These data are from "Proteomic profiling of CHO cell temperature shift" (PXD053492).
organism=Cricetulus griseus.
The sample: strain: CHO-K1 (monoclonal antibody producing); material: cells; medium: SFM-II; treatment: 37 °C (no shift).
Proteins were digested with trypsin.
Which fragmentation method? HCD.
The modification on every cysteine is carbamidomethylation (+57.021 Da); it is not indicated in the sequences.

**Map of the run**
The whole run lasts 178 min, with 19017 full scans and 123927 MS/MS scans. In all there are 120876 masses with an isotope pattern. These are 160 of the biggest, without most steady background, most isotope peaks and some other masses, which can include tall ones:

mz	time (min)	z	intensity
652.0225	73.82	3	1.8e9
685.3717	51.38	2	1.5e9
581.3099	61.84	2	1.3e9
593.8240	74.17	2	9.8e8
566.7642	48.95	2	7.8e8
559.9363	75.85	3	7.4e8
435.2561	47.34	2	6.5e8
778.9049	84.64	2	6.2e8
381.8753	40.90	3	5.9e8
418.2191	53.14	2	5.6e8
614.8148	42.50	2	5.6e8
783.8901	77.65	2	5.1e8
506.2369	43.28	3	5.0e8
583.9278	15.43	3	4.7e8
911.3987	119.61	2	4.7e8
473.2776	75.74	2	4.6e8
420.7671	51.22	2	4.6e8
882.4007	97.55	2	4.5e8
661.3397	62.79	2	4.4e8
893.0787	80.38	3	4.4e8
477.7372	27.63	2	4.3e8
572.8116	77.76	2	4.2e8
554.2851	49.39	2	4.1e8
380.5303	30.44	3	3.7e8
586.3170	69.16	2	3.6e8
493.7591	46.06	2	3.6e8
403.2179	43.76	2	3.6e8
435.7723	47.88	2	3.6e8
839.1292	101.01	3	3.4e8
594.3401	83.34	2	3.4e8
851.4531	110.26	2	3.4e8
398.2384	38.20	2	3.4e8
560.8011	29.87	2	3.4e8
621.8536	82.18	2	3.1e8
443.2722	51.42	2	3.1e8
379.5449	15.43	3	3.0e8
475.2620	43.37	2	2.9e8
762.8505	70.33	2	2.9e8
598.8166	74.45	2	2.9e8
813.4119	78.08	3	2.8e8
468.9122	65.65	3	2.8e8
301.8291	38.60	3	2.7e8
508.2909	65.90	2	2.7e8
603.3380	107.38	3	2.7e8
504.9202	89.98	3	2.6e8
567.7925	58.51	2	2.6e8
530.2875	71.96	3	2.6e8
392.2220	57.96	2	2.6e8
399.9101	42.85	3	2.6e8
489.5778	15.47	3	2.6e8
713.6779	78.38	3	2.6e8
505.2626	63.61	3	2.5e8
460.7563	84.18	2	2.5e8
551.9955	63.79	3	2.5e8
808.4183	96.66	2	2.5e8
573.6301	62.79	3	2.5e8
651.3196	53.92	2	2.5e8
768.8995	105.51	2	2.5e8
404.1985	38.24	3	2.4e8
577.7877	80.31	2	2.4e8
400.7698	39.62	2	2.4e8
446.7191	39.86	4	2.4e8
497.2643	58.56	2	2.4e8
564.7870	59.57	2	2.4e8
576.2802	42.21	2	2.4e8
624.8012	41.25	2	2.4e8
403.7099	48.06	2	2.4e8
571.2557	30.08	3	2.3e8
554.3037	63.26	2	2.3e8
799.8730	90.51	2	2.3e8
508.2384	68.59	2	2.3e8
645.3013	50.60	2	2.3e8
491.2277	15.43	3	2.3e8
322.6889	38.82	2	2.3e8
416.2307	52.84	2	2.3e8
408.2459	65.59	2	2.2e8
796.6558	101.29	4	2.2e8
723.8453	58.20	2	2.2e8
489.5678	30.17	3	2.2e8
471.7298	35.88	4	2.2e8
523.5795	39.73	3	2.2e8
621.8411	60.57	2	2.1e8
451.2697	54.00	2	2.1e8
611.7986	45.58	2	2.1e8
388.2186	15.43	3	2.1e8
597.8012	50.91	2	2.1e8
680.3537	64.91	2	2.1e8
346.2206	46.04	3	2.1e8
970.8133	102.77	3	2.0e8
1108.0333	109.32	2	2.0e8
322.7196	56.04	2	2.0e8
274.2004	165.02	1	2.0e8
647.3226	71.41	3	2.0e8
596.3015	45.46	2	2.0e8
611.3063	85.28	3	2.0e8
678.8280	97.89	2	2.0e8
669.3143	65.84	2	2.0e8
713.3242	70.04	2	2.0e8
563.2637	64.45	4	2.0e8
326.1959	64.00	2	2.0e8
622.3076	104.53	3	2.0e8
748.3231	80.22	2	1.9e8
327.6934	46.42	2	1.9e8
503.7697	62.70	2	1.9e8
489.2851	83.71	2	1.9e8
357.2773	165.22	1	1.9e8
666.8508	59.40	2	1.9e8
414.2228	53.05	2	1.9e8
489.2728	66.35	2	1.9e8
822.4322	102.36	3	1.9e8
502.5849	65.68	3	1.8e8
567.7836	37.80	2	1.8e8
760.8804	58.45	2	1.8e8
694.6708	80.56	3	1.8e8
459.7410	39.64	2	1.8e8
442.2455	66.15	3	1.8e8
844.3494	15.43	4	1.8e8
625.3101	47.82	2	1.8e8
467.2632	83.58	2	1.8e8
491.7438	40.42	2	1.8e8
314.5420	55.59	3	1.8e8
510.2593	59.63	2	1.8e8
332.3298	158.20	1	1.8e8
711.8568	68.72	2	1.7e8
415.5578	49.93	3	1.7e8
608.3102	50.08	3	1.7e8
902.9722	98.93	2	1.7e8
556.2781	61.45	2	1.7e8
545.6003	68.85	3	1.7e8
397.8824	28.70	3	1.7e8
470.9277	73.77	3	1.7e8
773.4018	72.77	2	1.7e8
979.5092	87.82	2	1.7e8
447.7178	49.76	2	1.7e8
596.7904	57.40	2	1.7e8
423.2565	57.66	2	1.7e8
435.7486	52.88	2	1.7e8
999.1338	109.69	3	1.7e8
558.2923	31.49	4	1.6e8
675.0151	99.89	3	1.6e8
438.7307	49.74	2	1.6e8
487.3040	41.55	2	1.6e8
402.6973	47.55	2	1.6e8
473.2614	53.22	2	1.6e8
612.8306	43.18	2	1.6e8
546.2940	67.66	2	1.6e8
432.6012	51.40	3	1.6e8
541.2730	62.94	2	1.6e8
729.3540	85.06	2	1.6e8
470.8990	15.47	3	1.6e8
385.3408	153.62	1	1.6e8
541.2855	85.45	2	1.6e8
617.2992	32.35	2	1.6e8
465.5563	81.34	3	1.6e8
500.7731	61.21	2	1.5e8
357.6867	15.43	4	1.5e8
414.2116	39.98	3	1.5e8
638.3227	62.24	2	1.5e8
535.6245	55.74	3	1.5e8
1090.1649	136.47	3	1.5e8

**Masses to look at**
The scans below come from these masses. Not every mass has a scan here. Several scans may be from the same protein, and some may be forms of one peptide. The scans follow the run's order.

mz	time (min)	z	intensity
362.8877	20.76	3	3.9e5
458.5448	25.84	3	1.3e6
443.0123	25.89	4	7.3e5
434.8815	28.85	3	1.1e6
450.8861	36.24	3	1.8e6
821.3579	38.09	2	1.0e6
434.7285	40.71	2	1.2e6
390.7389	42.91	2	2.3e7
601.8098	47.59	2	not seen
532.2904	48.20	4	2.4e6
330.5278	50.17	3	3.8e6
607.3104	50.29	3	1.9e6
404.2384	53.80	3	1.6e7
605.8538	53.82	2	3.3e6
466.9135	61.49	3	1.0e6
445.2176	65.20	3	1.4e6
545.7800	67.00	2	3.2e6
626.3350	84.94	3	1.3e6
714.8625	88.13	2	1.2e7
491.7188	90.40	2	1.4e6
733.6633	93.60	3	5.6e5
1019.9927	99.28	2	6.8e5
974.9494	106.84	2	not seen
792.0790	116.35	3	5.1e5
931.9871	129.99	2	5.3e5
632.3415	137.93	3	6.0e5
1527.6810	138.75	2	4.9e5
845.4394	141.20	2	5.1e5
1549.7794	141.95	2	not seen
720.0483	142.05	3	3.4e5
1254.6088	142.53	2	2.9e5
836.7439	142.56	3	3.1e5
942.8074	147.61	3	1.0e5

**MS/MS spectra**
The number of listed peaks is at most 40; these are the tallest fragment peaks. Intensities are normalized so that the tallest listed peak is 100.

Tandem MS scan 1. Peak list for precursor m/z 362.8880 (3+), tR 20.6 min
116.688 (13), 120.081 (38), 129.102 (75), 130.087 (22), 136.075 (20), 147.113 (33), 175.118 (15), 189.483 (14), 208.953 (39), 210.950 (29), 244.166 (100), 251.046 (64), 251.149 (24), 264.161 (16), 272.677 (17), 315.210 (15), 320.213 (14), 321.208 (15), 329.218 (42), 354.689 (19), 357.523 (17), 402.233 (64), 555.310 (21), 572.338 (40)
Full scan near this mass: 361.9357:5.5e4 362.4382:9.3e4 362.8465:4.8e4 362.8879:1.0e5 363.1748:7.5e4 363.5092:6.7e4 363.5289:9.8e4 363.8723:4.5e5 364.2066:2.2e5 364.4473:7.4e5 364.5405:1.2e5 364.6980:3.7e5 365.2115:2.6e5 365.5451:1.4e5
Possible peptides: unidentified

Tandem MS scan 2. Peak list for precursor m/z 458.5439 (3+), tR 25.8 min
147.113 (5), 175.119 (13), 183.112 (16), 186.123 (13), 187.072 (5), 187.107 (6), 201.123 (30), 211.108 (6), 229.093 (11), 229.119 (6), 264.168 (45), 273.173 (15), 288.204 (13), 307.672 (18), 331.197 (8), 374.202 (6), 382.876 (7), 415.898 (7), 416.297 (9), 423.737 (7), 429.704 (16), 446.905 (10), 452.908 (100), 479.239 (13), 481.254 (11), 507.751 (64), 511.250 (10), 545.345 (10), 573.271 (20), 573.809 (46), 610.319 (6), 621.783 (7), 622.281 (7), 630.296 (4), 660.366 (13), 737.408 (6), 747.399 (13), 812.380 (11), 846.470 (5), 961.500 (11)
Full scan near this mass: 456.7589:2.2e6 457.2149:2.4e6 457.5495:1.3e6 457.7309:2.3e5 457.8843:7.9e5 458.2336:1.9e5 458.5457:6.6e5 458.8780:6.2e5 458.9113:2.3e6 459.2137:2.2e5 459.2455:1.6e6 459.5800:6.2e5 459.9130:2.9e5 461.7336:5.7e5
Possible peptides:
  GGNMGVEDGERPR (confidence 99%)
Protein: Protein PRRC2A isoform X2 (Prrc2a, A0A9J7F0M1)
Annotation: [(507.75, "y9^2"), (573.27, "y10^2"), (307.67, "y5^2"), (429.70, "y7^2"), (479.24, "y8^2"), (175.12, "y1"), (229.09, "b3"), (622.28, "y11-NH3^2 13C"), (621.78, "y11-NH3^2"), (630.30, "y11^2")]
Another precursor seems to contribute: EVGKDVSDEKLR (3+), giving b2 229.12, y2 288.20, y3 416.30, y5 660.37, y6 747.40, y7 846.47, y8 961.50

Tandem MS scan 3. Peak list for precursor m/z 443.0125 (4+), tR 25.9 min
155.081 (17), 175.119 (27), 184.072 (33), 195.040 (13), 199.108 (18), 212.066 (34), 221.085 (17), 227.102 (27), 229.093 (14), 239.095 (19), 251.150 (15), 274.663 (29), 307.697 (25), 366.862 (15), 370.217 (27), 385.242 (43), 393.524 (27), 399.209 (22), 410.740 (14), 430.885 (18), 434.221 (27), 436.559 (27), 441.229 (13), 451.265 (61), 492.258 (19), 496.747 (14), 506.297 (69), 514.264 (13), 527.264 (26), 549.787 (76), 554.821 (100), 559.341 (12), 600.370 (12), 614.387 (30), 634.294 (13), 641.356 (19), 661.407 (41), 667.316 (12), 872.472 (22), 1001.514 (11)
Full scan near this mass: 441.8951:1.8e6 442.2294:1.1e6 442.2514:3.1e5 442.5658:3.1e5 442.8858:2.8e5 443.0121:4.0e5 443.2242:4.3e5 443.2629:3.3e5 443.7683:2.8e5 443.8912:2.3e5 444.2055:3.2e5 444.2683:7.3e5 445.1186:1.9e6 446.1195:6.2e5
Possible peptides:
  KPPAGPLPPGKEPVKEK (confidence 90%)
Protein: Protein PRRC2A isoform X2 (Prrc2a, A0A9J7F0M1)
Annotation: [(554.82, "y10^2"), (506.30, "y9^2"), (451.27, "b5"), (661.41, "b7"), (274.66, "b6^2"), (370.22, "y10^3"), (600.37, "y5")]

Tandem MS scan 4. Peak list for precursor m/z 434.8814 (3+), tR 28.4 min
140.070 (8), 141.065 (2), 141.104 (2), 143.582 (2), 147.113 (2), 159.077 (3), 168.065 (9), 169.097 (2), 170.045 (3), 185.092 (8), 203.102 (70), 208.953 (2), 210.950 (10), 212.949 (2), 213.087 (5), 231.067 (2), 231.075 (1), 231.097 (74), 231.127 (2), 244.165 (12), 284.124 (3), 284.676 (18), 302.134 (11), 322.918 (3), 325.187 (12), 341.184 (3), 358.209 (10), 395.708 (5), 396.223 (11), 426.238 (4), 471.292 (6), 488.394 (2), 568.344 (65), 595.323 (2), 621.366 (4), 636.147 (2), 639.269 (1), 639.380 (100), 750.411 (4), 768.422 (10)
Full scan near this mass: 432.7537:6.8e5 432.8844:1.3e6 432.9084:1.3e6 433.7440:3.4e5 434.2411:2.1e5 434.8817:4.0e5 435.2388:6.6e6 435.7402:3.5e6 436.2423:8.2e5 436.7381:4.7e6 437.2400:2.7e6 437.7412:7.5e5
Possible peptides: unidentified

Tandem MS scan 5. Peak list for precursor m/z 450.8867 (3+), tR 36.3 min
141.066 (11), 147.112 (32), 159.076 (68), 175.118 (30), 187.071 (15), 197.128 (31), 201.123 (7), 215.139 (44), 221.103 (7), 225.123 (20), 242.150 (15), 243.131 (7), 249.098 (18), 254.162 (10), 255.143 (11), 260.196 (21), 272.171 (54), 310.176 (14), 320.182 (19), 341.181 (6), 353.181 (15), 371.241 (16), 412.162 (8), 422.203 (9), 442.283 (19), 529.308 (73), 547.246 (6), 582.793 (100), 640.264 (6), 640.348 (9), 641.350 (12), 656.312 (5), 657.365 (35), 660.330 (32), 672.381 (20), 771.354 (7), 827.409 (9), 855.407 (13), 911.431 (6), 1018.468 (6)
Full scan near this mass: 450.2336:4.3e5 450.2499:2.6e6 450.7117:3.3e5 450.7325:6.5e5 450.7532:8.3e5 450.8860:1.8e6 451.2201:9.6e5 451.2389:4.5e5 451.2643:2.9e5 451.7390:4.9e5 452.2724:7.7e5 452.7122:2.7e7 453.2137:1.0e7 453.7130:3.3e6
Possible peptides:
  DAPRPSASCVYK (confidence 90%)
Protein: Vitamin K-dependent gamma-carboxylase (Ggcx, G3HPZ1)
Annotation: [(582.79, "y10^2"), (159.08, "a2"), (147.11, "y1"), (187.07, "b2"), (310.18, "y2"), (911.43, "y8"), (656.31, "y5")]

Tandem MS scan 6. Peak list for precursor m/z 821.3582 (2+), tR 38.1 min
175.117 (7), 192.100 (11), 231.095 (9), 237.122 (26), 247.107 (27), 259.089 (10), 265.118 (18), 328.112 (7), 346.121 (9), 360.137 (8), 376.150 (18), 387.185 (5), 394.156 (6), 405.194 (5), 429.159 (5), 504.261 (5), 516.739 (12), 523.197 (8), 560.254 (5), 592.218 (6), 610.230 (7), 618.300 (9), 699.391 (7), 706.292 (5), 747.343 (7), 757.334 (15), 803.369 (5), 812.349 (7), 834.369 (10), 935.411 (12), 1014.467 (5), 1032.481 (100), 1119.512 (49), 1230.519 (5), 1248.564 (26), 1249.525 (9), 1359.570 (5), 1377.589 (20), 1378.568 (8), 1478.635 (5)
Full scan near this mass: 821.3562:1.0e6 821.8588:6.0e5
Possible peptides:
  YTEESPTSENVEEK (confidence 99%)
Protein: Protein CTLA-2-beta (I79_023037, G3IGW0)
Annotation: [(1032.48, "y9"), (1119.51, "y10"), (247.11, "b2-H2O"), (237.12, "a2"), (1377.59, "y12"), (376.15, "b3-H2O"), (265.12, "b2"), (935.41, "y8"), (516.74, "y9^2"), (259.09, "internal-EE"), (834.37, "y7"), (231.10, "internal-TE"), (346.12, "internal-EES"), (618.30, "y5"), (523.20, "b4"), (360.14, "internal-TEE"), (812.35, "precursor-H2O^2"), (328.11, "internal-EES-H2O"), (610.23, "b5"), (747.34, "y6"), (592.22, "b5-H2O"), (394.16, "b3"), (1014.47, "y9-H2O"), (1478.64, "y13"), (1359.57, "y12-H2O"), (405.19, "y3"), (560.25, "y10^2"), (1230.52, "y11-H2O"), (504.26, "y4"), (387.19, "y3-H2O")]

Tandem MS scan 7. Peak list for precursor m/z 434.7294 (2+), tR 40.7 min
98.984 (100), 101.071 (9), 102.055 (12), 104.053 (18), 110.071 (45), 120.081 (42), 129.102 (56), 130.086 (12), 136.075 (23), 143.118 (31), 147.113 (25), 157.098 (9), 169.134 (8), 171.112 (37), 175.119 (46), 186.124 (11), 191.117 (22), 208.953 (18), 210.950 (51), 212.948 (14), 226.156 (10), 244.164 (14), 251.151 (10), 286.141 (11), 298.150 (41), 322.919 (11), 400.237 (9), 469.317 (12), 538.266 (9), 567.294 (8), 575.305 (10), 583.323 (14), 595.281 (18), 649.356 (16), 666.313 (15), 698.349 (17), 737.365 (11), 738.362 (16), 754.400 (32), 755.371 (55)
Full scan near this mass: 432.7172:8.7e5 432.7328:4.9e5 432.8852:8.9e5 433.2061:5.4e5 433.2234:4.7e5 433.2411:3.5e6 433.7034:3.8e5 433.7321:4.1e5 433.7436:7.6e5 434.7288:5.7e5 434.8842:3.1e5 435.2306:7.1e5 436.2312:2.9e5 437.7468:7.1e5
Possible peptides:
  LGDTALHAA (confidence 98%)
Protein: Osteoclast-stimulating factor 1 (Ostf1, G3ICW1)
Annotation: [(755.37, "y8"), (110.07, "Imm-H"), (298.15, "y3"), (171.11, "b2"), (143.12, "a2"), (698.35, "y7"), (583.32, "y6"), (737.37, "y8-H2O"), (286.14, "b3")]

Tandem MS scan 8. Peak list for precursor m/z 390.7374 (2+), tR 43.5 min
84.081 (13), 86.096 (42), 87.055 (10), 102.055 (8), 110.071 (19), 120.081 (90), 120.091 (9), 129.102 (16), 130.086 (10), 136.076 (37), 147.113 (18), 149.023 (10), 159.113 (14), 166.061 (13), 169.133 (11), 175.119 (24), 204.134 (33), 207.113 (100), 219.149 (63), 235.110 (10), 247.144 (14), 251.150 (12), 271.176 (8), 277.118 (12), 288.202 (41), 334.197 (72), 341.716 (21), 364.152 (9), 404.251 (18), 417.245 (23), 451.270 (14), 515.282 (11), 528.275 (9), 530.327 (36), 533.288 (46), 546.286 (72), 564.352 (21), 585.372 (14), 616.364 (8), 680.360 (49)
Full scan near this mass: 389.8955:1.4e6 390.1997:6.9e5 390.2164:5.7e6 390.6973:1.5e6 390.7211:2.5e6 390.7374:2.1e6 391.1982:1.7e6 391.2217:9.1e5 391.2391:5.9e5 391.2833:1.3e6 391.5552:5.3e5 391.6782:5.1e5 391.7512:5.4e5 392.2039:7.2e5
Possible peptides: no peptide assigned

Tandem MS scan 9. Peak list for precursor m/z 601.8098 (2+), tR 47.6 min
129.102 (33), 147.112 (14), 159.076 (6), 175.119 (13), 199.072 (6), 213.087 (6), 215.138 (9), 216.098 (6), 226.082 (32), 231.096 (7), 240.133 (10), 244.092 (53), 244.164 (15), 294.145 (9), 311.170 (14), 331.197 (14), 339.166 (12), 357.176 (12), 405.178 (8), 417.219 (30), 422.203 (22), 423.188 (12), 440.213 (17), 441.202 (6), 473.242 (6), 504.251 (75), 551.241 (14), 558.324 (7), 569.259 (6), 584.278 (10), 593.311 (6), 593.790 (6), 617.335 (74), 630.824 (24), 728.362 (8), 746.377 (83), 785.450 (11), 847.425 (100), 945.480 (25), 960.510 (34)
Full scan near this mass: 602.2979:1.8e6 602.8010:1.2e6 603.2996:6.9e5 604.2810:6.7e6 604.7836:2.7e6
Possible peptides:
  ASVCNLQVSPK (confidence 90%)
Protein: Phosphatidylinositol 4-phosphate 3-kinase C2 domain-containing subunit alpha (Pik3c2a, A0A8C2LR00)
Annotation: [(129.10, "y1-H2O"), (945.48, "y8"), (244.16, "y2"), (147.11, "y1"), (331.20, "y3"), (785.45, "y7"), (240.13, "b3-H2O"), (558.32, "y5"), (159.08, "b2"), (473.24, "y8^2")]
Another precursor seems to contribute: ENLTELSGGQR (2+), giving y1 175.12, b2 244.09, b3 357.18, y4 417.22, y5 504.25, y6 617.34, y7 746.38, y8 847.43, y9 960.51

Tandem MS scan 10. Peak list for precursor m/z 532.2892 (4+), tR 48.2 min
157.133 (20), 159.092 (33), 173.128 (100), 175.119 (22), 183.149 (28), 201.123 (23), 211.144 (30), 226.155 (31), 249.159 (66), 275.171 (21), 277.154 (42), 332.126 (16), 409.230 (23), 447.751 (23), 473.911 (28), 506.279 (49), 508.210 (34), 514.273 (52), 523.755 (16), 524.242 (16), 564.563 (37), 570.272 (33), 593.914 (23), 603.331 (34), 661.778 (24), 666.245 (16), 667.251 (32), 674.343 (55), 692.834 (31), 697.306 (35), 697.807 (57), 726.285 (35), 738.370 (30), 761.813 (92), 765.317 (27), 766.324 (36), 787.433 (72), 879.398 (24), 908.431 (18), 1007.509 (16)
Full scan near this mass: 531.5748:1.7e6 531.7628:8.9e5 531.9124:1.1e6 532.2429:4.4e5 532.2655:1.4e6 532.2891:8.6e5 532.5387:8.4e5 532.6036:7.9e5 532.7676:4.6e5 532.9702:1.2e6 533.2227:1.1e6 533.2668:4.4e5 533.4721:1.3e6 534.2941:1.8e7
Possible peptides:
  LPETEPAPATPKPPPPPPHR (confidence 90%)
Protein: Protein PRRC2A isoform X2 (Prrc2a, A0A9J7F0M1)
Annotation: [(506.28, "y4"), (603.33, "y5"), (570.27, "b5"), (211.14, "b2"), (738.37, "b7"), (183.15, "a2"), (409.23, "y3"), (447.75, "y8^2"), (175.12, "y1"), (1007.51, "b10")]

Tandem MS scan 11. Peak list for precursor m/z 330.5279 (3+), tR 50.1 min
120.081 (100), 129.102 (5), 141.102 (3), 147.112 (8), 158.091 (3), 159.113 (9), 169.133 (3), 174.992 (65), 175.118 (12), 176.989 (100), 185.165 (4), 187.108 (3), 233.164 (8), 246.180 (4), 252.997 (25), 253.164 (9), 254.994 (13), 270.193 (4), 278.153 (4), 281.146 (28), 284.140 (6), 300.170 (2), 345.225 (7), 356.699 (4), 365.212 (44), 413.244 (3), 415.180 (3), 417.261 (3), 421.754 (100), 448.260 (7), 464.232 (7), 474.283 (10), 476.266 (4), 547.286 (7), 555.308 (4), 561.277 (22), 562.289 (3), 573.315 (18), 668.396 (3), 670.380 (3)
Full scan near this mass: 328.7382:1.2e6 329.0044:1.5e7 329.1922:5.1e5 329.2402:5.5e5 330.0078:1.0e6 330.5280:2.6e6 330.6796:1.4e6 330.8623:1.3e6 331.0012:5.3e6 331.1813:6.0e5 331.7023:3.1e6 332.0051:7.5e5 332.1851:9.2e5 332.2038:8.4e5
Possible peptides:
  FIRPMGLR (confidence 99%)
Protein: Ribosome biogenesis protein NSA2 homolog (Nsa2, A0A3L7I5Q8)
Annotation: [(120.08, "Imm-F"), (421.75, "y7^2"), (365.21, "y6^2"), (573.32, "y5"), (175.12, "y1"), (233.16, "a2"), (345.23, "y3"), (356.70, "y6-NH3^2"), (476.27, "y4"), (270.19, "y2-H2O"), (158.09, "y1-NH3"), (413.24, "y7-NH3^2"), (417.26, "b3")]

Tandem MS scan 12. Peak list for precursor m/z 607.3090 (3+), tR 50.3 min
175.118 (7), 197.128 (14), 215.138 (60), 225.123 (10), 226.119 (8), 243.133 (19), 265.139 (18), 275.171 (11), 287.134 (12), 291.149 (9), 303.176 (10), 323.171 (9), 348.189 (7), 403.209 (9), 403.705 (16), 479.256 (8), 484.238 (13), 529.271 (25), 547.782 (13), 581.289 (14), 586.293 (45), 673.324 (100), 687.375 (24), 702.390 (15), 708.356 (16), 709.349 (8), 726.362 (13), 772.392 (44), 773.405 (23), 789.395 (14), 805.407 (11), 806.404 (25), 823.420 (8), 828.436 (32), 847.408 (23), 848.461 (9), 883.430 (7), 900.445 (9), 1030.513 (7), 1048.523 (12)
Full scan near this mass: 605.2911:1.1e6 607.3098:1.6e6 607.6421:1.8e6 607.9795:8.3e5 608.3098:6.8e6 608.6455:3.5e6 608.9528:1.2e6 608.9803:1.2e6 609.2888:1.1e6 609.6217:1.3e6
Possible peptides:
  ELPKEEPPQVSGPEAGR (confidence 99%)
Protein: Protein PRRC2A isoform X2 (Prrc2a, A0A9J7F0M1)
Annotation: [(673.32, "y7"), (215.14, "a2"), (586.29, "y6"), (772.39, "y8"), (529.27, "y5"), (243.13, "b2"), (265.14, "y5^2"), (708.36, "b6-H2O"), (789.40, "y15^2"), (581.29, "internal-PKEEP"), (726.36, "b6"), (484.24, "internal-PKEE"), (547.78, "y11^2"), (1048.52, "b9"), (805.41, "b7-H2O"), (225.12, "b2-H2O"), (303.18, "y3"), (403.21, "b7-H2O^2"), (323.17, "internal-PPQ"), (900.45, "y9"), (823.42, "b7"), (226.12, "internal-PQ"), (883.43, "y9-NH3"), (1030.51, "b9-H2O"), (175.12, "y1")]

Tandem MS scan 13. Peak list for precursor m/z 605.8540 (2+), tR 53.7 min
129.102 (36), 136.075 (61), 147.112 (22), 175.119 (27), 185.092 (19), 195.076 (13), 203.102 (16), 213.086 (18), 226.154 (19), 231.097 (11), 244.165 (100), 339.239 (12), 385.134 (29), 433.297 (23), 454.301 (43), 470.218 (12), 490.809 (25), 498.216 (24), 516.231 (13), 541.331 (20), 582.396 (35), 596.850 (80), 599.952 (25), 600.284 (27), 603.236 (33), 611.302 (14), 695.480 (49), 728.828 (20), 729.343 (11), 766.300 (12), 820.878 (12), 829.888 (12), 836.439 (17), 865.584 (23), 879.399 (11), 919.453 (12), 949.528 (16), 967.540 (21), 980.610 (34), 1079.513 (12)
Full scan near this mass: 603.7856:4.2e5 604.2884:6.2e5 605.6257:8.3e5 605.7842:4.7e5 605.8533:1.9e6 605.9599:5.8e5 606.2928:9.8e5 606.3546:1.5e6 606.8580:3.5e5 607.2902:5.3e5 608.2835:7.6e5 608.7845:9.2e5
Possible peptides:
  ETDGLLKPLPK (confidence 99%)
Protein: Alanine--tRNA ligase (Aars1, G3IG23)
Annotation: [(244.17, "y2"), (596.85, "precursor-H2O^2"), (695.48, "y6"), (454.30, "y4"), (129.10, "y1-H2O"), (582.40, "y5"), (980.61, "y9"), (385.13, "b4-H2O"), (490.81, "y9^2"), (498.22, "b5-H2O"), (865.58, "y8"), (433.30, "y8^2"), (147.11, "y1"), (967.54, "b9"), (541.33, "y10^2"), (226.15, "y2-H2O"), (213.09, "b2-H2O"), (949.53, "b9-H2O"), (203.10, "a2"), (611.30, "b6-H2O"), (516.23, "b5"), (339.24, "y3-H2O"), (231.10, "b2")]

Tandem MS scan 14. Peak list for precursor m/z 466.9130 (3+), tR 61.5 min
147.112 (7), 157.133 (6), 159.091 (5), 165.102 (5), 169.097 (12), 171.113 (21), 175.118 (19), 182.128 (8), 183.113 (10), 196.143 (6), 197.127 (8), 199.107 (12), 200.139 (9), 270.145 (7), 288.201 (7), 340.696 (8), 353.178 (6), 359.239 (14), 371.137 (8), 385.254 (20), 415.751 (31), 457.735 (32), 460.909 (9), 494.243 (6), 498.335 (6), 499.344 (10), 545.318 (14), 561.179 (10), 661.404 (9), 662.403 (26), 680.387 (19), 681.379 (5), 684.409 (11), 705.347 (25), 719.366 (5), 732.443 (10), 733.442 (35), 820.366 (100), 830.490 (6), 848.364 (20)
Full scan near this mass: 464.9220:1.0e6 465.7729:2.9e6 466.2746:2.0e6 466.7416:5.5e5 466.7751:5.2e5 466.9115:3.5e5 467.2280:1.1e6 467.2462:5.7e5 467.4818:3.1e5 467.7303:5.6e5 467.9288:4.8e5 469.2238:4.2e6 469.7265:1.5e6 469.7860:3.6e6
Possible peptides:
  QLAVFCPHSALR (confidence 90%)
Protein: Exopolyphosphatase PRUNE1 (Prune1, G3H2Y2)
Annotation: [(175.12, "y1"), (680.39, "y6"), (359.24, "y3"), (460.91, "precursor-H2O^3"), (340.70, "y6^2"), (288.20, "y2"), (494.24, "y8^2")]
Another precursor seems to contribute: TPAYIPIR (2+), giving b2 199.11, b3 270.15, y3 385.25, y4 498.34, y5 661.40, y6 732.44

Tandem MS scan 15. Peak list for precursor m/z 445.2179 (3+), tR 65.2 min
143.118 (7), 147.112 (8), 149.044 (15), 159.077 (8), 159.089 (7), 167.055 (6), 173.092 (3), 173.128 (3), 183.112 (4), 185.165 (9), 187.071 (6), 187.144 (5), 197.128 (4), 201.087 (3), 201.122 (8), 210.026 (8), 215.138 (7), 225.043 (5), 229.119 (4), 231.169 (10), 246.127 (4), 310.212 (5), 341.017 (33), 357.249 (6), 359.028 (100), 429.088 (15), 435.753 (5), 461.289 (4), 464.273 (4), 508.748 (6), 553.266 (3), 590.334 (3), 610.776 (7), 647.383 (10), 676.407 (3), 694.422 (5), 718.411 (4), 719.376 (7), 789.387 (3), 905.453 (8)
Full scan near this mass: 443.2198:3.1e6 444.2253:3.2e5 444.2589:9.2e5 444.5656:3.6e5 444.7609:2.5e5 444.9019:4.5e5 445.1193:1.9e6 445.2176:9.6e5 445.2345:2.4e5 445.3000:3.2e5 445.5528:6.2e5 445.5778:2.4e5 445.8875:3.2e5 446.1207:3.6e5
Possible peptides:
  LDAEWEEWKK (confidence 99%)
Protein: Protein CTLA-2-beta (I79_023037, G3IGW0)
Annotation: [(905.45, "y6"), (147.11, "y1"), (201.12, "a2"), (159.09, "Imm-W"), (719.38, "y5"), (610.78, "y9^2"), (508.75, "y7-H2O^2"), (229.12, "b2"), (461.29, "y3"), (553.27, "y8^2"), (590.33, "y4")]

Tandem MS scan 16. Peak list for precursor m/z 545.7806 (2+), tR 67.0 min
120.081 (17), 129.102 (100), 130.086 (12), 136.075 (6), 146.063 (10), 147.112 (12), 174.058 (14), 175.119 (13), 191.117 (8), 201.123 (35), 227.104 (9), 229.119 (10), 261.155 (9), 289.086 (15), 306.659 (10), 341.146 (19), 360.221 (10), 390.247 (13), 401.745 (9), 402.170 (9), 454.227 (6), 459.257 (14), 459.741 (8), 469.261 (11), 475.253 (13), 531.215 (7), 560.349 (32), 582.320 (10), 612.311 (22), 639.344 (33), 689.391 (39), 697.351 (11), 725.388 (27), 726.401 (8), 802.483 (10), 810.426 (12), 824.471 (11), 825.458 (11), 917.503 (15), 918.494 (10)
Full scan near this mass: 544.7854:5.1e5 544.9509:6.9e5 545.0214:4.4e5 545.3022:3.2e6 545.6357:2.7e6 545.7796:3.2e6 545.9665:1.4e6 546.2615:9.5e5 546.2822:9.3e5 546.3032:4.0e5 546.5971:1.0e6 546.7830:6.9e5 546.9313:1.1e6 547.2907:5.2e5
Possible peptides:
  (+42.01)-MDLEAVSKR (confidence 99%)
Protein: Phosphoacetylglucosamine mutase (Pgm3, G3GTC9)
Annotation: [(689.39, "y6"), (560.35, "y5"), (289.09, "b2"), (917.50, "y8"), (459.26, "y8^2"), (174.06, "b1"), (175.12, "y1"), (390.25, "y3"), (802.48, "y7"), (146.06, "a1"), (402.17, "b3"), (401.75, "y7^2"), (531.22, "b4")]
Another precursor seems to contribute: DLKPENIVLHDVGGK (3+), giving y1 147.11, b2 229.12, y3 261.16, y5 475.25, y6 612.31, b6 697.35

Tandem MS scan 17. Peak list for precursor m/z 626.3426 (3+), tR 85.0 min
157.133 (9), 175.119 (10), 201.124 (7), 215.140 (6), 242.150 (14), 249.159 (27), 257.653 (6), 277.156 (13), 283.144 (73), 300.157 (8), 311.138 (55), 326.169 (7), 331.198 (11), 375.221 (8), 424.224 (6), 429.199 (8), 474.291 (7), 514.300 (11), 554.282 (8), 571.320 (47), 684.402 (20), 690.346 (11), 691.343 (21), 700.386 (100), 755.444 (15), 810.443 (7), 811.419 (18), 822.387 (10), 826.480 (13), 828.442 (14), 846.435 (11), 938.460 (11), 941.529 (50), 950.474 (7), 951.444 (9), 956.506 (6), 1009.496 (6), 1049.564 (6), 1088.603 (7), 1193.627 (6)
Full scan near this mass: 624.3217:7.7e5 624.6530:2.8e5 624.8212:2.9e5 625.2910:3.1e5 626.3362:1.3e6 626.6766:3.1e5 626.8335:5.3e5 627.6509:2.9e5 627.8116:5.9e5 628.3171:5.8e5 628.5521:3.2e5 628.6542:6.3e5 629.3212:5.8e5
Possible peptides:
  YIYDKSPAIAALGPIER (confidence 99%)
Protein: Mitochondrial-processing peptidase subunit beta (Pmpcb, A0A8C2M9B3)
Annotation: [(571.32, "y5"), (249.16, "a2"), (684.40, "y6"), (755.44, "y7"), (242.15, "internal-ALG"), (277.16, "b2"), (826.48, "y8"), (514.30, "y4"), (938.46, "b8"), (175.12, "y1"), (257.65, "y4^2"), (1193.63, "b11")]
Another precursor seems to contribute: ADIEMPFDPSK (2+), giving b3 300.16, y3 331.20, b4 429.20, y6 690.35

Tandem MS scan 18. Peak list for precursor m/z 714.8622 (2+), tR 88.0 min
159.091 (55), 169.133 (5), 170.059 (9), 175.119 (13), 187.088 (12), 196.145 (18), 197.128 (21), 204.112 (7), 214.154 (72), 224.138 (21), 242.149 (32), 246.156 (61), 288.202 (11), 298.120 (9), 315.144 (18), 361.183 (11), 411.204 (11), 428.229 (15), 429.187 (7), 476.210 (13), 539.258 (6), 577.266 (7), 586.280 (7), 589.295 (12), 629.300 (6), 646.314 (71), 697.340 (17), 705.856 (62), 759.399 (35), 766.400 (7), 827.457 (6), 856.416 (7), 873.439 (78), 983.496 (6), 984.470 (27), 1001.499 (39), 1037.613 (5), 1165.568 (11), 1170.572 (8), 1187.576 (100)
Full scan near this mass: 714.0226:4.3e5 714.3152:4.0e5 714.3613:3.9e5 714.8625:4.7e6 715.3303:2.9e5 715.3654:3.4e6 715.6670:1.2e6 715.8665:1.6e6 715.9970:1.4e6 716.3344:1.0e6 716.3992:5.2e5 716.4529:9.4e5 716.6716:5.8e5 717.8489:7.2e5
Possible peptides:
  QIWQNLGLDDAR (confidence 99%)
Protein: Alanine--tRNA ligase (Aars1, G3IG23)
Annotation: [(1187.58, "y10"), (873.44, "y8"), (214.15, "a2"), (646.31, "y6"), (705.86, "precursor-H2O^2"), (246.16, "y2"), (159.09, "Imm-W"), (1001.50, "y9"), (759.40, "y7"), (242.15, "b2"), (984.47, "y9-NH3"), (224.14, "b2-H2O"), (315.14, "y6-NH3^2"), (428.23, "b3"), (476.21, "y4"), (175.12, "y1"), (589.30, "y5"), (361.18, "y3"), (1165.57, "b10-H2O"), (411.20, "b3-NH3"), (856.42, "y8-NH3"), (429.19, "internal-WQN"), (539.26, "b4-NH3"), (983.50, "y9-H2O")]

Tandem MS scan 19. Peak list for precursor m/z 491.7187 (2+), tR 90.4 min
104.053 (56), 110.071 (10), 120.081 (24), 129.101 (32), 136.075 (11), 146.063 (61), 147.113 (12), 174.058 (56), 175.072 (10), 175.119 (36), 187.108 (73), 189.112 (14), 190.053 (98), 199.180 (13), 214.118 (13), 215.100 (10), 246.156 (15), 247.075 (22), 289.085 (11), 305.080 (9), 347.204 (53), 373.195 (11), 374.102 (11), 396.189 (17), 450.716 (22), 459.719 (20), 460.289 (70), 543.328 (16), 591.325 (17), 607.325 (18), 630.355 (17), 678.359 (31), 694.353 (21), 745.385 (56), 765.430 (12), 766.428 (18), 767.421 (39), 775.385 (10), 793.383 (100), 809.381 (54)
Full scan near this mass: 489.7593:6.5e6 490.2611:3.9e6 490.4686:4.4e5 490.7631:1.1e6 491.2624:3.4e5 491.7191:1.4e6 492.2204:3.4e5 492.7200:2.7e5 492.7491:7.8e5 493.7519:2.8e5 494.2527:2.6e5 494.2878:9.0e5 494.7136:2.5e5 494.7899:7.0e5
Possible peptides:
  (+42.01)-M(+15.99)DSMLTAR (confidence 90%)
  (+42.01)-MDSM(+15.99)LTAR (confidence 10%)
The site of the modification is ambiguous.
Protein: Alanine--tRNA ligase (Aars1, G3IG23)
Annotation (first sequence): [(793.38, "y7"), (190.05, "b1"), (460.29, "y4"), (104.05, "Imm-M"), (347.20, "y3"), (175.12, "y1"), (678.36, "y6"), (459.72, "precursor-CH4SO^2"), (591.33, "y5"), (246.16, "y2"), (374.10, "b3-H2O"), (305.08, "b2")]

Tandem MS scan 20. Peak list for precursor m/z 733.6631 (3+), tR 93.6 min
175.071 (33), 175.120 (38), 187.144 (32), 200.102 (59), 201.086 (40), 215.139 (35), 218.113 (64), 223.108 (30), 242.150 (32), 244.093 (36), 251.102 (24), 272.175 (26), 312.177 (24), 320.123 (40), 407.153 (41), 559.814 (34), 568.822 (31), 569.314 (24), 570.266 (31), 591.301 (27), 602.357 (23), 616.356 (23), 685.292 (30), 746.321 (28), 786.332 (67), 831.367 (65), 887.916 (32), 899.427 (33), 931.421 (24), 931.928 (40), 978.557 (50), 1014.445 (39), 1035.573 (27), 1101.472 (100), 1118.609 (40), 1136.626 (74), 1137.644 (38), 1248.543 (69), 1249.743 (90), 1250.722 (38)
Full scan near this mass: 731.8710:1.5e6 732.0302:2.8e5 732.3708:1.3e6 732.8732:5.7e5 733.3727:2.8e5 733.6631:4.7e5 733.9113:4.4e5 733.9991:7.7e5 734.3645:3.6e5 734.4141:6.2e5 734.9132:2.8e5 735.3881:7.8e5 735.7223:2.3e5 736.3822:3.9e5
Possible peptides:
  SSYSLGLNEFSDLTDEEHR (confidence 99%)
Protein: Protein CTLA-2-beta (I79_023037, G3IGW0)
Annotation: [(1101.47, "y9"), (1248.54, "y10"), (786.33, "y6"), (831.37, "y14^2"), (407.15, "b4-H2O"), (320.12, "b3-H2O"), (931.93, "y16^2 13C"), (1014.45, "y8"), (175.12, "y1"), (244.09, "internal-NE"), (215.14, "internal-LT"), (175.07, "b2"), (899.43, "y7"), (887.92, "y15^2"), (187.14, "internal-LT-CO"), (570.27, "y4"), (685.29, "y5"), (223.11, "internal-SY-CO"), (746.32, "y12^2"), (312.18, "y2"), (251.10, "internal-SY"), (931.42, "y16^2")]

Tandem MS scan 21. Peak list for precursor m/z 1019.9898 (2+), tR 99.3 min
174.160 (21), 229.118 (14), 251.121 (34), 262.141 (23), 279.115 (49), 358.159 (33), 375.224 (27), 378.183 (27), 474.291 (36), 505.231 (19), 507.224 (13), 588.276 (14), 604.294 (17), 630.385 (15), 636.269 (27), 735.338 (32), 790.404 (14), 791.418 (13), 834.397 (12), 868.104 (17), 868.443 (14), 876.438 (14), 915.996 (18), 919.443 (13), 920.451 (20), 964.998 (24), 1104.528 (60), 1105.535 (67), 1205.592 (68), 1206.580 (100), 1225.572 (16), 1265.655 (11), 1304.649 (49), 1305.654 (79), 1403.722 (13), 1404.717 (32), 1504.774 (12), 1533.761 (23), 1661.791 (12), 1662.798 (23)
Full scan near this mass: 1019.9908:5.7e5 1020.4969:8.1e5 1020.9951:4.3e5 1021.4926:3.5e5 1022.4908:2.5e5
Possible peptides:
  MFVEEVVTGQECGVVLDK (confidence 99%)
Protein: Alanine--tRNA ligase (Aars1, G3IG23)
Annotation: [(1205.59, "y11"), (1105.54, "y10 13C"), (1104.53, "y10"), (279.12, "b2"), (1304.65, "y12"), (474.29, "y4"), (251.12, "a2"), (358.16, "internal-VEE"), (735.34, "b6"), (378.18, "b3"), (636.27, "b5"), (375.22, "y3"), (1662.80, "y15 13C"), (262.14, "y2"), (505.23, "internal-FVEE"), (630.39, "y6"), (790.40, "y7"), (229.12, "internal-VE"), (1403.72, "y13"), (919.44, "y8"), (507.22, "b4"), (834.40, "b7"), (1661.79, "y15")]

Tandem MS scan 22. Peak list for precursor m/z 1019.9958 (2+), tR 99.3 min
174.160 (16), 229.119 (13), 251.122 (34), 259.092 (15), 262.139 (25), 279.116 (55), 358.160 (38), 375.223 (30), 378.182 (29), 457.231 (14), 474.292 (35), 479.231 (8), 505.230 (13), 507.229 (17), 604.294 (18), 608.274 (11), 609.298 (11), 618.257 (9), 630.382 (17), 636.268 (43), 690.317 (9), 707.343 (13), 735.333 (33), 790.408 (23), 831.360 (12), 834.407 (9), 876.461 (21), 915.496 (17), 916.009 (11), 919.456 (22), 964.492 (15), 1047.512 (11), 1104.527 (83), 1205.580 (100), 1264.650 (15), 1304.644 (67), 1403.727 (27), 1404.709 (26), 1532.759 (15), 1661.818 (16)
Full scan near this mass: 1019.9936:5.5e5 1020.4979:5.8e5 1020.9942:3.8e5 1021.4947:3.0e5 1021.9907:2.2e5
The same precursor as scan 21 and at about the same time. Shared peaks include that scan's y6, y7, y8, y10, y11, y12, y13 and y15.
Possible peptides:
  MFVEEVVTGQECGVVLDK (confidence 99%)
Protein: Alanine--tRNA ligase (Aars1, G3IG23)
Annotation: [(1205.58, "y11"), (1104.53, "y10"), (1304.64, "y12"), (279.12, "b2"), (636.27, "b5"), (358.16, "internal-VEE"), (474.29, "y4"), (251.12, "a2"), (735.33, "b6"), (375.22, "y3"), (378.18, "b3"), (1403.73, "y13"), (262.14, "y2"), (790.41, "y7"), (919.46, "y8"), (630.38, "y6"), (507.23, "b4"), (1661.82, "y15"), (1532.76, "y14"), (259.09, "internal-EE"), (457.23, "internal-VEEV"), (505.23, "internal-FVEE"), (229.12, "internal-VE"), (707.34, "a6"), (608.27, "a5"), (1047.51, "y9"), (618.26, "b5-H2O"), (834.41, "b7"), (479.23, "a4")]

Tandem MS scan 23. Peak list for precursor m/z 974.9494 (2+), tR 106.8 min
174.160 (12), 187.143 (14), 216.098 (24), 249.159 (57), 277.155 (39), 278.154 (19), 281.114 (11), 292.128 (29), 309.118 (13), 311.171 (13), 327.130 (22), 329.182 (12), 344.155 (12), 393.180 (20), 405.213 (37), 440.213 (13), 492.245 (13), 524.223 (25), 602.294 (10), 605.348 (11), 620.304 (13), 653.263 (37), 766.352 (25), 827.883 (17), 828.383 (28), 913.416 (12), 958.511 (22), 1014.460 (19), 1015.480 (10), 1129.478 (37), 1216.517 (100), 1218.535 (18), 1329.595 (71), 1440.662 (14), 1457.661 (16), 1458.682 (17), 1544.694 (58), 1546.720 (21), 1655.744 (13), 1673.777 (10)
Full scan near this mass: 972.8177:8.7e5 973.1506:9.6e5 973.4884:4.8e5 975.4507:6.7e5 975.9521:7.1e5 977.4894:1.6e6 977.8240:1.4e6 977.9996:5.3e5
Possible peptides:
  LYQSQLSDTFLEMDMK (confidence 99%)
Protein: Alpha-mannosidase (Man2a1, A0A8C2LPL6)
Annotation: [(1216.52, "y10"), (1329.60, "y11"), (1544.69, "y13"), (249.16, "a2"), (277.16, "b2"), (405.21, "b3"), (1129.48, "y9"), (653.26, "y5"), (292.13, "internal-YQ"), (828.38, "y14-H2O^2 13C"), (524.22, "y4"), (766.35, "y6"), (216.10, "internal-QS"), (393.18, "y3"), (278.15, "y2"), (1014.46, "y8"), (827.88, "y14-H2O^2"), (1457.66, "y12"), (1655.74, "y14-NH3"), (620.30, "b5"), (492.25, "b4"), (311.17, "internal-SQL-H2O"), (344.16, "internal-QSQ"), (329.18, "internal-SQL"), (913.42, "y7"), (602.29, "b5-H2O")]

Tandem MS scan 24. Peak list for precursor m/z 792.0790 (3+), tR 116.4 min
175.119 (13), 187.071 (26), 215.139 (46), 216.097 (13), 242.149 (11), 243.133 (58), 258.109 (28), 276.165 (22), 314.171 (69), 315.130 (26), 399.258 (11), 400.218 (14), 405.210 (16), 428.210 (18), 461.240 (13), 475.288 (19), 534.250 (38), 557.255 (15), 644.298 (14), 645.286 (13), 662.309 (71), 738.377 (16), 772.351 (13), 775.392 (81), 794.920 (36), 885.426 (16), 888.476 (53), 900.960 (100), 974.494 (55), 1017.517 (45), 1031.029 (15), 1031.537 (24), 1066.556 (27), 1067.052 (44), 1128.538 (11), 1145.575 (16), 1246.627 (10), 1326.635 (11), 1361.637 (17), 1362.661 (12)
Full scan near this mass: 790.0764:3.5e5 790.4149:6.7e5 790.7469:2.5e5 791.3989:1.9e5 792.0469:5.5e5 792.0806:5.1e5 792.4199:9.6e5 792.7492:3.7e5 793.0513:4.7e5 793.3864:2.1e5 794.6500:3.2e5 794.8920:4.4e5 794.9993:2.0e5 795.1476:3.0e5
Possible peptides:
  LEALFPDLPQREDIFDSLQK (confidence 90%)
Protein: Exopolyphosphatase PRUNE1 (Prune1, G3H2Y2)
Annotation: [(900.96, "y15^2"), (314.17, "b3"), (243.13, "b2"), (974.49, "y16^2"), (215.14, "a2"), (1067.05, "y18^2 13C"), (794.92, "y13^2"), (1066.56, "y18^2"), (1031.54, "y17^2 13C"), (475.29, "y4"), (738.38, "y12^2"), (1031.03, "y17^2"), (461.24, "internal-EALF")]
Another precursor seems to contribute: DAAGLESQLQDTQELLQEETR (3+), giving y1 175.12, b2 187.07, b3 258.11, y2 276.17, b4 315.13, y3 405.21, y4 534.25, b6 557.26, y5 662.31, b8 772.35, y6 775.39, b9 885.43, y7 888.48, y8 1017.52, y9 1145.58, y10 1246.63

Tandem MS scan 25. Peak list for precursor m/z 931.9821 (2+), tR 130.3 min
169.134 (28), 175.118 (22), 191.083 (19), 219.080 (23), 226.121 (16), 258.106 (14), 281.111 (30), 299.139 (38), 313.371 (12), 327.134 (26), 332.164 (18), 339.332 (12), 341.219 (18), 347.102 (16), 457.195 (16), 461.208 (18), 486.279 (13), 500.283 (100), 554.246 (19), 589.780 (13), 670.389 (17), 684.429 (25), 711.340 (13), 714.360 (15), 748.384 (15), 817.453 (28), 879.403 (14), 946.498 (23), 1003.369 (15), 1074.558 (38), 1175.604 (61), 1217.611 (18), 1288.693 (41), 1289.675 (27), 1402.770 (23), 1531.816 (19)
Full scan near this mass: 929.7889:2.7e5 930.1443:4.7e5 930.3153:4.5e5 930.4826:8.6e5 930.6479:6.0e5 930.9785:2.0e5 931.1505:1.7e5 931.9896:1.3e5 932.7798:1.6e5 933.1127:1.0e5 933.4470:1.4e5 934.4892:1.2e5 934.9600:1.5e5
Possible peptides:
  M(+15.99)ALELLTQEFGIPVER selected as M+1 (confidence 40%)
Protein: Alanine--tRNA ligase (Aars1, G3IG23), if the peptide is right
Annotation: [(500.28, "y4"), (1175.60, "y10"), (1288.69, "y11"), (1074.56, "y9"), (817.45, "y7"), (219.08, "b2"), (946.50, "y8"), (175.12, "y1"), (191.08, "a2"), (332.16, "b3"), (461.21, "b4"), (670.39, "y6"), (258.11, "internal-QE")]

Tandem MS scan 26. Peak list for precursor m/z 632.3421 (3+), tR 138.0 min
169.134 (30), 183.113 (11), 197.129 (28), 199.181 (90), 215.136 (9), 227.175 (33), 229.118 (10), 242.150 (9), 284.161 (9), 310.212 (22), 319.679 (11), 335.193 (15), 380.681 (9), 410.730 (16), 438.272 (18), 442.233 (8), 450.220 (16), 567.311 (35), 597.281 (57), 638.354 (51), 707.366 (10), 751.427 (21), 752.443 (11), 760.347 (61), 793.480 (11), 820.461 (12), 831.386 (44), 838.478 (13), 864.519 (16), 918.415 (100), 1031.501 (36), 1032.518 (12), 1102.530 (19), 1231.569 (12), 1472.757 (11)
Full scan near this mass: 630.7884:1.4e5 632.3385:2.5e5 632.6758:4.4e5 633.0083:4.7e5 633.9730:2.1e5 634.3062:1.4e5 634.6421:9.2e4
Possible peptides:
  LLPVLQEALSAYFDSTK (confidence 99%)
Protein: Exopolyphosphatase PRUNE1 (Prune1, G3H2Y2)
Annotation: [(918.42, "y8"), (199.18, "a2"), (760.35, "y6"), (597.28, "y5"), (831.39, "y7"), (1031.50, "y9"), (567.31, "internal-PVLQE"), (227.18, "b2"), (169.13, "internal-PV-CO"), (197.13, "internal-PV"), (310.21, "internal-LPV"), (1102.53, "y10"), (438.27, "internal-PVLQ"), (864.52, "b8"), (450.22, "y4"), (335.19, "y3"), (1231.57, "y11"), (793.48, "b7"), (380.68, "y6^2"), (242.15, "internal-LQ")]

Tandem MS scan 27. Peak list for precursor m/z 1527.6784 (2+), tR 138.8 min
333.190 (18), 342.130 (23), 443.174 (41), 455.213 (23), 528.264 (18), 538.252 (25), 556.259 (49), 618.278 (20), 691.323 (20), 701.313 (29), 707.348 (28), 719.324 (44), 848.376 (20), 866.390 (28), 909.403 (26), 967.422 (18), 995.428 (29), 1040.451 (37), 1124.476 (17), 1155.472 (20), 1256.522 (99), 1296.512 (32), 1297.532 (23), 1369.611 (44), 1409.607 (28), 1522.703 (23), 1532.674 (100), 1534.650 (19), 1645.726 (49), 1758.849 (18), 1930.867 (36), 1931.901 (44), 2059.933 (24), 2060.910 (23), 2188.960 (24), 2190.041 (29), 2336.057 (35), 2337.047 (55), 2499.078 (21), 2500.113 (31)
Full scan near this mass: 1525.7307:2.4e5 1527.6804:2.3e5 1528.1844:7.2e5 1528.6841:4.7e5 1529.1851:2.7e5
Possible peptides:
  TPDELYFEEGDIIYITDMSDTSWWK (confidence 99%)
Protein: Osteoclast-stimulating factor 1 (Ostf1, G3ICW1)
Annotation: [(1532.67, "y12"), (1256.52, "y10"), (2337.05, "y19 13C"), (1645.73, "y13"), (556.26, "b5"), (1369.61, "y11"), (719.32, "b6"), (443.17, "b4"), (1040.45, "y8"), (1930.87, "y16"), (2336.06, "y19"), (1296.51, "b11"), (995.43, "b8"), (701.31, "b6-H2O"), (1409.61, "b12"), (866.39, "b7"), (707.35, "y5"), (909.40, "y7"), (538.25, "b5-H2O"), (2188.96, "y18"), (2059.93, "y17"), (342.13, "internal-PDE"), (1522.70, "b13"), (455.21, "internal-PDEL"), (2499.08, "y20"), (1155.47, "y9"), (691.32, "a6"), (848.38, "b7-H2O"), (618.28, "internal-PDELY"), (333.19, "y2"), (528.26, "a5"), (1758.85, "y14"), (1124.48, "b9")]

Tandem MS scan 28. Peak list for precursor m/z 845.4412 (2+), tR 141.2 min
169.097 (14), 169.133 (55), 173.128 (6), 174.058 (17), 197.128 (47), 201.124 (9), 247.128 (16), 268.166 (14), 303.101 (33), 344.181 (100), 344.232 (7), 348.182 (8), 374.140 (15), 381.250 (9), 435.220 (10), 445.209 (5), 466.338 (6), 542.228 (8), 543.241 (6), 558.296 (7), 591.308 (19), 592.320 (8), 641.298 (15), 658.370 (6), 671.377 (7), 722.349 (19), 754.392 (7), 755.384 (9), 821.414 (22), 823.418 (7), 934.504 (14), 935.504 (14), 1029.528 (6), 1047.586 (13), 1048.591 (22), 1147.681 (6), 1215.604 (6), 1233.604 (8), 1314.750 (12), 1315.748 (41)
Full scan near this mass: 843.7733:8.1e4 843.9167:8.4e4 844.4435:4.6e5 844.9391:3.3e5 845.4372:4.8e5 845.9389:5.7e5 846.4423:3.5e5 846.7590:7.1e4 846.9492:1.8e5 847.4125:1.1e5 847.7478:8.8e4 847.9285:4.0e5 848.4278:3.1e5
Possible peptides:
  MALELLTQEFGIPVE (confidence 99%)
Protein: Alanine--tRNA ligase (Aars1, G3IG23)
Annotation: [(344.18, "y3"), (247.13, "y2"), (268.17, "internal-GIP"), (1233.60, "b11"), (558.30, "b5"), (671.38, "b6"), (1215.60, "b11-H2O"), (1029.53, "b9"), (445.21, "b4")]

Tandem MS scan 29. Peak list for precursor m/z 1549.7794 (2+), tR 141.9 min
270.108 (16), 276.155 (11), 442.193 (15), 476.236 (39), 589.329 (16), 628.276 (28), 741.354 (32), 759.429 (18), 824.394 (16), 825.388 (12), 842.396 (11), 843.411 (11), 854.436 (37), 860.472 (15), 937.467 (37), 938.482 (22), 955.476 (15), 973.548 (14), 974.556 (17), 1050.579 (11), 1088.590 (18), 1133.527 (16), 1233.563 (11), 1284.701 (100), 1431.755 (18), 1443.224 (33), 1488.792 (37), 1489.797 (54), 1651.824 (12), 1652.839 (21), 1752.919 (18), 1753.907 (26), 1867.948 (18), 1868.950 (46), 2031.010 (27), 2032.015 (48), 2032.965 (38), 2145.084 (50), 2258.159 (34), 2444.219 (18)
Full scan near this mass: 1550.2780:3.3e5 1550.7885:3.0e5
Possible peptides:
  TIPGDTAWLLYDTYGFPVDLTGLIAEEK (confidence 99%)
Protein: Alanine--tRNA ligase (Aars1, G3IG23)
Annotation: [(1284.70, "y12"), (1489.80, "y14 13C"), (2032.02, "y18 13C"), (476.24, "y4"), (1488.79, "y14"), (937.47, "b9-H2O"), (628.28, "internal-PGDTAW"), (2031.01, "y18"), (1753.91, "y16 13C"), (1431.76, "y13"), (1752.92, "y16"), (759.43, "y7"), (1088.59, "y10"), (1867.95, "y17"), (824.39, "b8-H2O"), (270.11, "internal-PGD"), (589.33, "y5"), (442.19, "internal-PGDTA"), (860.47, "y8"), (955.48, "b9"), (973.55, "y9"), (1050.58, "b10-H2O"), (276.16, "y2"), (842.40, "b8")]

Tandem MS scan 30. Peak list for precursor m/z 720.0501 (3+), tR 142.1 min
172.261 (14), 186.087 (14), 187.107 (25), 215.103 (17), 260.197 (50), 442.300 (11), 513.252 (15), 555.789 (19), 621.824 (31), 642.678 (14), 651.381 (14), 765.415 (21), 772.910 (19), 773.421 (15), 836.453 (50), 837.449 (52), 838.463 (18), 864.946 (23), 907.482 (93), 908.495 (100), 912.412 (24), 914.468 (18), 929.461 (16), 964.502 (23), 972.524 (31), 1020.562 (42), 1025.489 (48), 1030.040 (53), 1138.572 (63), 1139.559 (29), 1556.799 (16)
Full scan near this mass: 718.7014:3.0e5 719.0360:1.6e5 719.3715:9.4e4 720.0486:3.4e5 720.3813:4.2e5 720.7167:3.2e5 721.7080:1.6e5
Possible peptides:
  VDQGTLFELILAANYLDIK plus a sodium ion in place of a proton (+21.982 Da), site not determined (confidence 90%)
Protein: S-phase kinase-associated protein 1 (Skp1, G3H2C9)
Annotation: [(908.50, "y16^2"), (907.48, "y8"), (1138.57, "b10"), (1030.04, "y18^2"), (837.45, "y7 13C"), (260.20, "y2"), (836.45, "y7"), (1025.49, "b9"), (1020.56, "y9"), (972.52, "y17^2"), (187.11, "a2"), (912.41, "b8"), (765.42, "y6"), (772.91, "y13^2"), (215.10, "b2"), (186.09, "internal-QG"), (651.38, "y5")]

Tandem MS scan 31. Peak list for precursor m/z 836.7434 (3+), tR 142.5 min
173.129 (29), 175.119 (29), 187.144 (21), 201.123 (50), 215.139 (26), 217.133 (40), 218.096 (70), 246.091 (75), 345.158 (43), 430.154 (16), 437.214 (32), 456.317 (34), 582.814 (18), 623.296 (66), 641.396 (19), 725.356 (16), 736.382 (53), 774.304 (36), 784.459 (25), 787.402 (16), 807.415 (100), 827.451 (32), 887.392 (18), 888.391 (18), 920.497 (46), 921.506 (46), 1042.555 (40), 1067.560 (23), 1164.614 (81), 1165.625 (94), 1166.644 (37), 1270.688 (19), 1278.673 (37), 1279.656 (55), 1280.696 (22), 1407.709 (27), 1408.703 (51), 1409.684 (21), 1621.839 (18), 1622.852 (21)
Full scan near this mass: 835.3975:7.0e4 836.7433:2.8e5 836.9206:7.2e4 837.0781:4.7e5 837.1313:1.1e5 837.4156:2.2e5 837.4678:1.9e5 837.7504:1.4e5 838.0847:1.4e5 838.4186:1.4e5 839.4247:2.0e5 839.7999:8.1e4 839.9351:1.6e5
Possible peptides:
  NMVDAGDAITIENPFLALWFDR (confidence 99%)
Protein: Alpha-mannosidase (Man2a1, A0A8C2LPL6)
Annotation: [(807.42, "y6"), (1165.63, "y9 13C"), (1164.61, "y9"), (246.09, "b2"), (218.10, "a2"), (623.30, "y4"), (736.38, "y5"), (921.51, "y7 13C"), (920.50, "y7"), (345.16, "b3"), (1278.67, "y10"), (774.30, "b8"), (437.21, "y3"), (175.12, "y1"), (1407.71, "y11"), (215.14, "internal-IT"), (1067.56, "y8"), (187.14, "internal-IT-CO"), (1622.85, "y13 13C"), (582.81, "y9^2"), (888.39, "b9 13C"), (887.39, "b9"), (1621.84, "y13")]

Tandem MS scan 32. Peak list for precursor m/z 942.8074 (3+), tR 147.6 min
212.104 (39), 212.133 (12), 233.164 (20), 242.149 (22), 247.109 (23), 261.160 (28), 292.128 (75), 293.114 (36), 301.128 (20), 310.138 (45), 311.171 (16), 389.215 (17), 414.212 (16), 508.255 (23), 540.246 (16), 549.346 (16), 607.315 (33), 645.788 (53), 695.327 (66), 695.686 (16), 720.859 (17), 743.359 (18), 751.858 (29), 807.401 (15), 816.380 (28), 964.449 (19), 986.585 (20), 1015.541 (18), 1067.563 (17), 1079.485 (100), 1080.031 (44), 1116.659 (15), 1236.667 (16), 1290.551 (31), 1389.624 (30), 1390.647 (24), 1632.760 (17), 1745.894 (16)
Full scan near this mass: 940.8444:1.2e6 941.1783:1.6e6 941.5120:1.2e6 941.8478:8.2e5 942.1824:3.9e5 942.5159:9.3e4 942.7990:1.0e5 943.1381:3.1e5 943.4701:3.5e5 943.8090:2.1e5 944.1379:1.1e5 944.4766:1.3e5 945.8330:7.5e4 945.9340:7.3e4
Possible peptides:
  DAAHLVNQDDPNVLEIWNLVFIQY (confidence 90%)
Protein: Alanine--tRNA ligase (Aars1, G3IG23)
Annotation: [(1079.49, "b10"), (292.13, "y2-H2O"), (695.33, "b13^2"), (645.79, "b12^2"), (310.14, "y2"), (212.10, "internal-PN"), (293.11, "y2-NH3"), (607.32, "b6"), (1290.55, "b12"), (1389.62, "b13"), (751.86, "b14^2"), (816.38, "b15^2"), (261.16, "internal-FI"), (508.26, "b5"), (242.15, "internal-IQ"), (301.13, "internal-WN"), (233.16, "internal-FI-CO"), (964.45, "b9"), (743.36, "b14-NH3^2"), (389.22, "internal-FIQ"), (414.21, "internal-IWN"), (311.17, "internal-PNV"), (540.25, "b10^2")]

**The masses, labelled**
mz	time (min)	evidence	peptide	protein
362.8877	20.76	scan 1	not assigned	-
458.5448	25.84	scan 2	GGNMGVEDGERPR	Prrc2a
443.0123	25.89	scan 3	KPPAGPLPPGKEPVKEK	Prrc2a
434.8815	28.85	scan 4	not assigned	-
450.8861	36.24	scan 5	DAPRPSASCVYK	Ggcx
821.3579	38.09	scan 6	YTEESPTSENVEEK	Protein CTLA-2-beta (G3IGW0)
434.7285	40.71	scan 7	LGDTALHAA	Ostf1
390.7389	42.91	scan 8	not assigned	-
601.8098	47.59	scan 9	ASVCNLQVSPK	Pik3c2a
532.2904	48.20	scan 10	LPETEPAPATPKPPPPPPHR	Prrc2a
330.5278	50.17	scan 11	FIRPMGLR	Nsa2
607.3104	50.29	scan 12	ELPKEEPPQVSGPEAGR	Prrc2a
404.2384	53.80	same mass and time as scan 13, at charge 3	ETDGLLKPLPK	Aars1
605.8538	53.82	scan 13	ETDGLLKPLPK	Aars1
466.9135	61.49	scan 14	QLAVFCPHSALR	Prune1
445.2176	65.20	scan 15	LDAEWEEWKK	Protein CTLA-2-beta (G3IGW0)
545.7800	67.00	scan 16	(+42.01)-MDLEAVSKR	Pgm3
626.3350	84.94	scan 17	YIYDKSPAIAALGPIER	Pmpcb
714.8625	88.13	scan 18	QIWQNLGLDDAR	Aars1
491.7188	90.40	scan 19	(+42.01)-M(+15.99)DSMLTAR (site uncertain)	Aars1
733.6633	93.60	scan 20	SSYSLGLNEFSDLTDEEHR	Protein CTLA-2-beta (G3IGW0)
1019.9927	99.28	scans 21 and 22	MFVEEVVTGQECGVVLDK	Aars1
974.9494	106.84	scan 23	LYQSQLSDTFLEMDMK	Man2a1
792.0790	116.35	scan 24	LEALFPDLPQREDIFDSLQK	Prune1
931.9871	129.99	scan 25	M(+15.99)ALELLTQEFGIPVER selected as M+1 (only a guess)	Aars1, if the peptide is right
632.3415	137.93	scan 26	LLPVLQEALSAYFDSTK	Prune1
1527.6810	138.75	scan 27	TPDELYFEEGDIIYITDMSDTSWWK	Ostf1
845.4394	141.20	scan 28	MALELLTQEFGIPVE	Aars1
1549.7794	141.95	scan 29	TIPGDTAWLLYDTYGFPVDLTGLIAEEK	Aars1
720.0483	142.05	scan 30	VDQGTLFELILAANYLDIK plus a sodium ion in place of a proton (+21.982 Da), site not determined	Skp1
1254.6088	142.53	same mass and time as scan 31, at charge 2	NMVDAGDAITIENPFLALWFDR	Man2a1
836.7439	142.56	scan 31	NMVDAGDAITIENPFLALWFDR	Man2a1
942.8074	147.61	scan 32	DAAHLVNQDDPNVLEIWNLVFIQY	Aars1

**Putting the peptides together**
- Scans 2, 3, 10 and 12: 4 peptides of Protein PRRC2A isoform X2 (Prrc2a, A0A9J7F0M1). These scans cover residues 396-415, 888-904, 1201-1217 and 1229-1241 of its 2174 residues.
- Scans 6, 15 and 20: 3 peptides of Protein CTLA-2-beta (I79_023037, G3IGW0). These scans cover residues 12-21, 58-76 and 85-98 of its 100 residues.
- Scans 7 and 27: 2 peptides of Osteoclast-stimulating factor 1 (Ostf1, G3ICW1). These scans cover residues 27-51 and 139-147 of its 214 residues.
- Scans 13, 18, 19, 21, 22, 28, 29 and 32: 7 peptides of Alanine--tRNA ligase (Aars1, G3IG23). These scans cover residues 1-8, 117-131, 154-165, 199-222, 225-235, 405-432 and 514-531 of its 968 residues. Scan 25 may belong here too.
- Scans 14, 24 and 26: 3 peptides of Exopolyphosphatase PRUNE1 (Prune1, G3H2Y2). These scans cover residues 201-220, 298-309 and 351-367 of its 452 residues.
- Scans 23 and 31: 2 peptides of Alpha-mannosidase (Man2a1, A0A8C2LPL6). These scans cover residues 612-627 and 750-771 of its 1147 residues.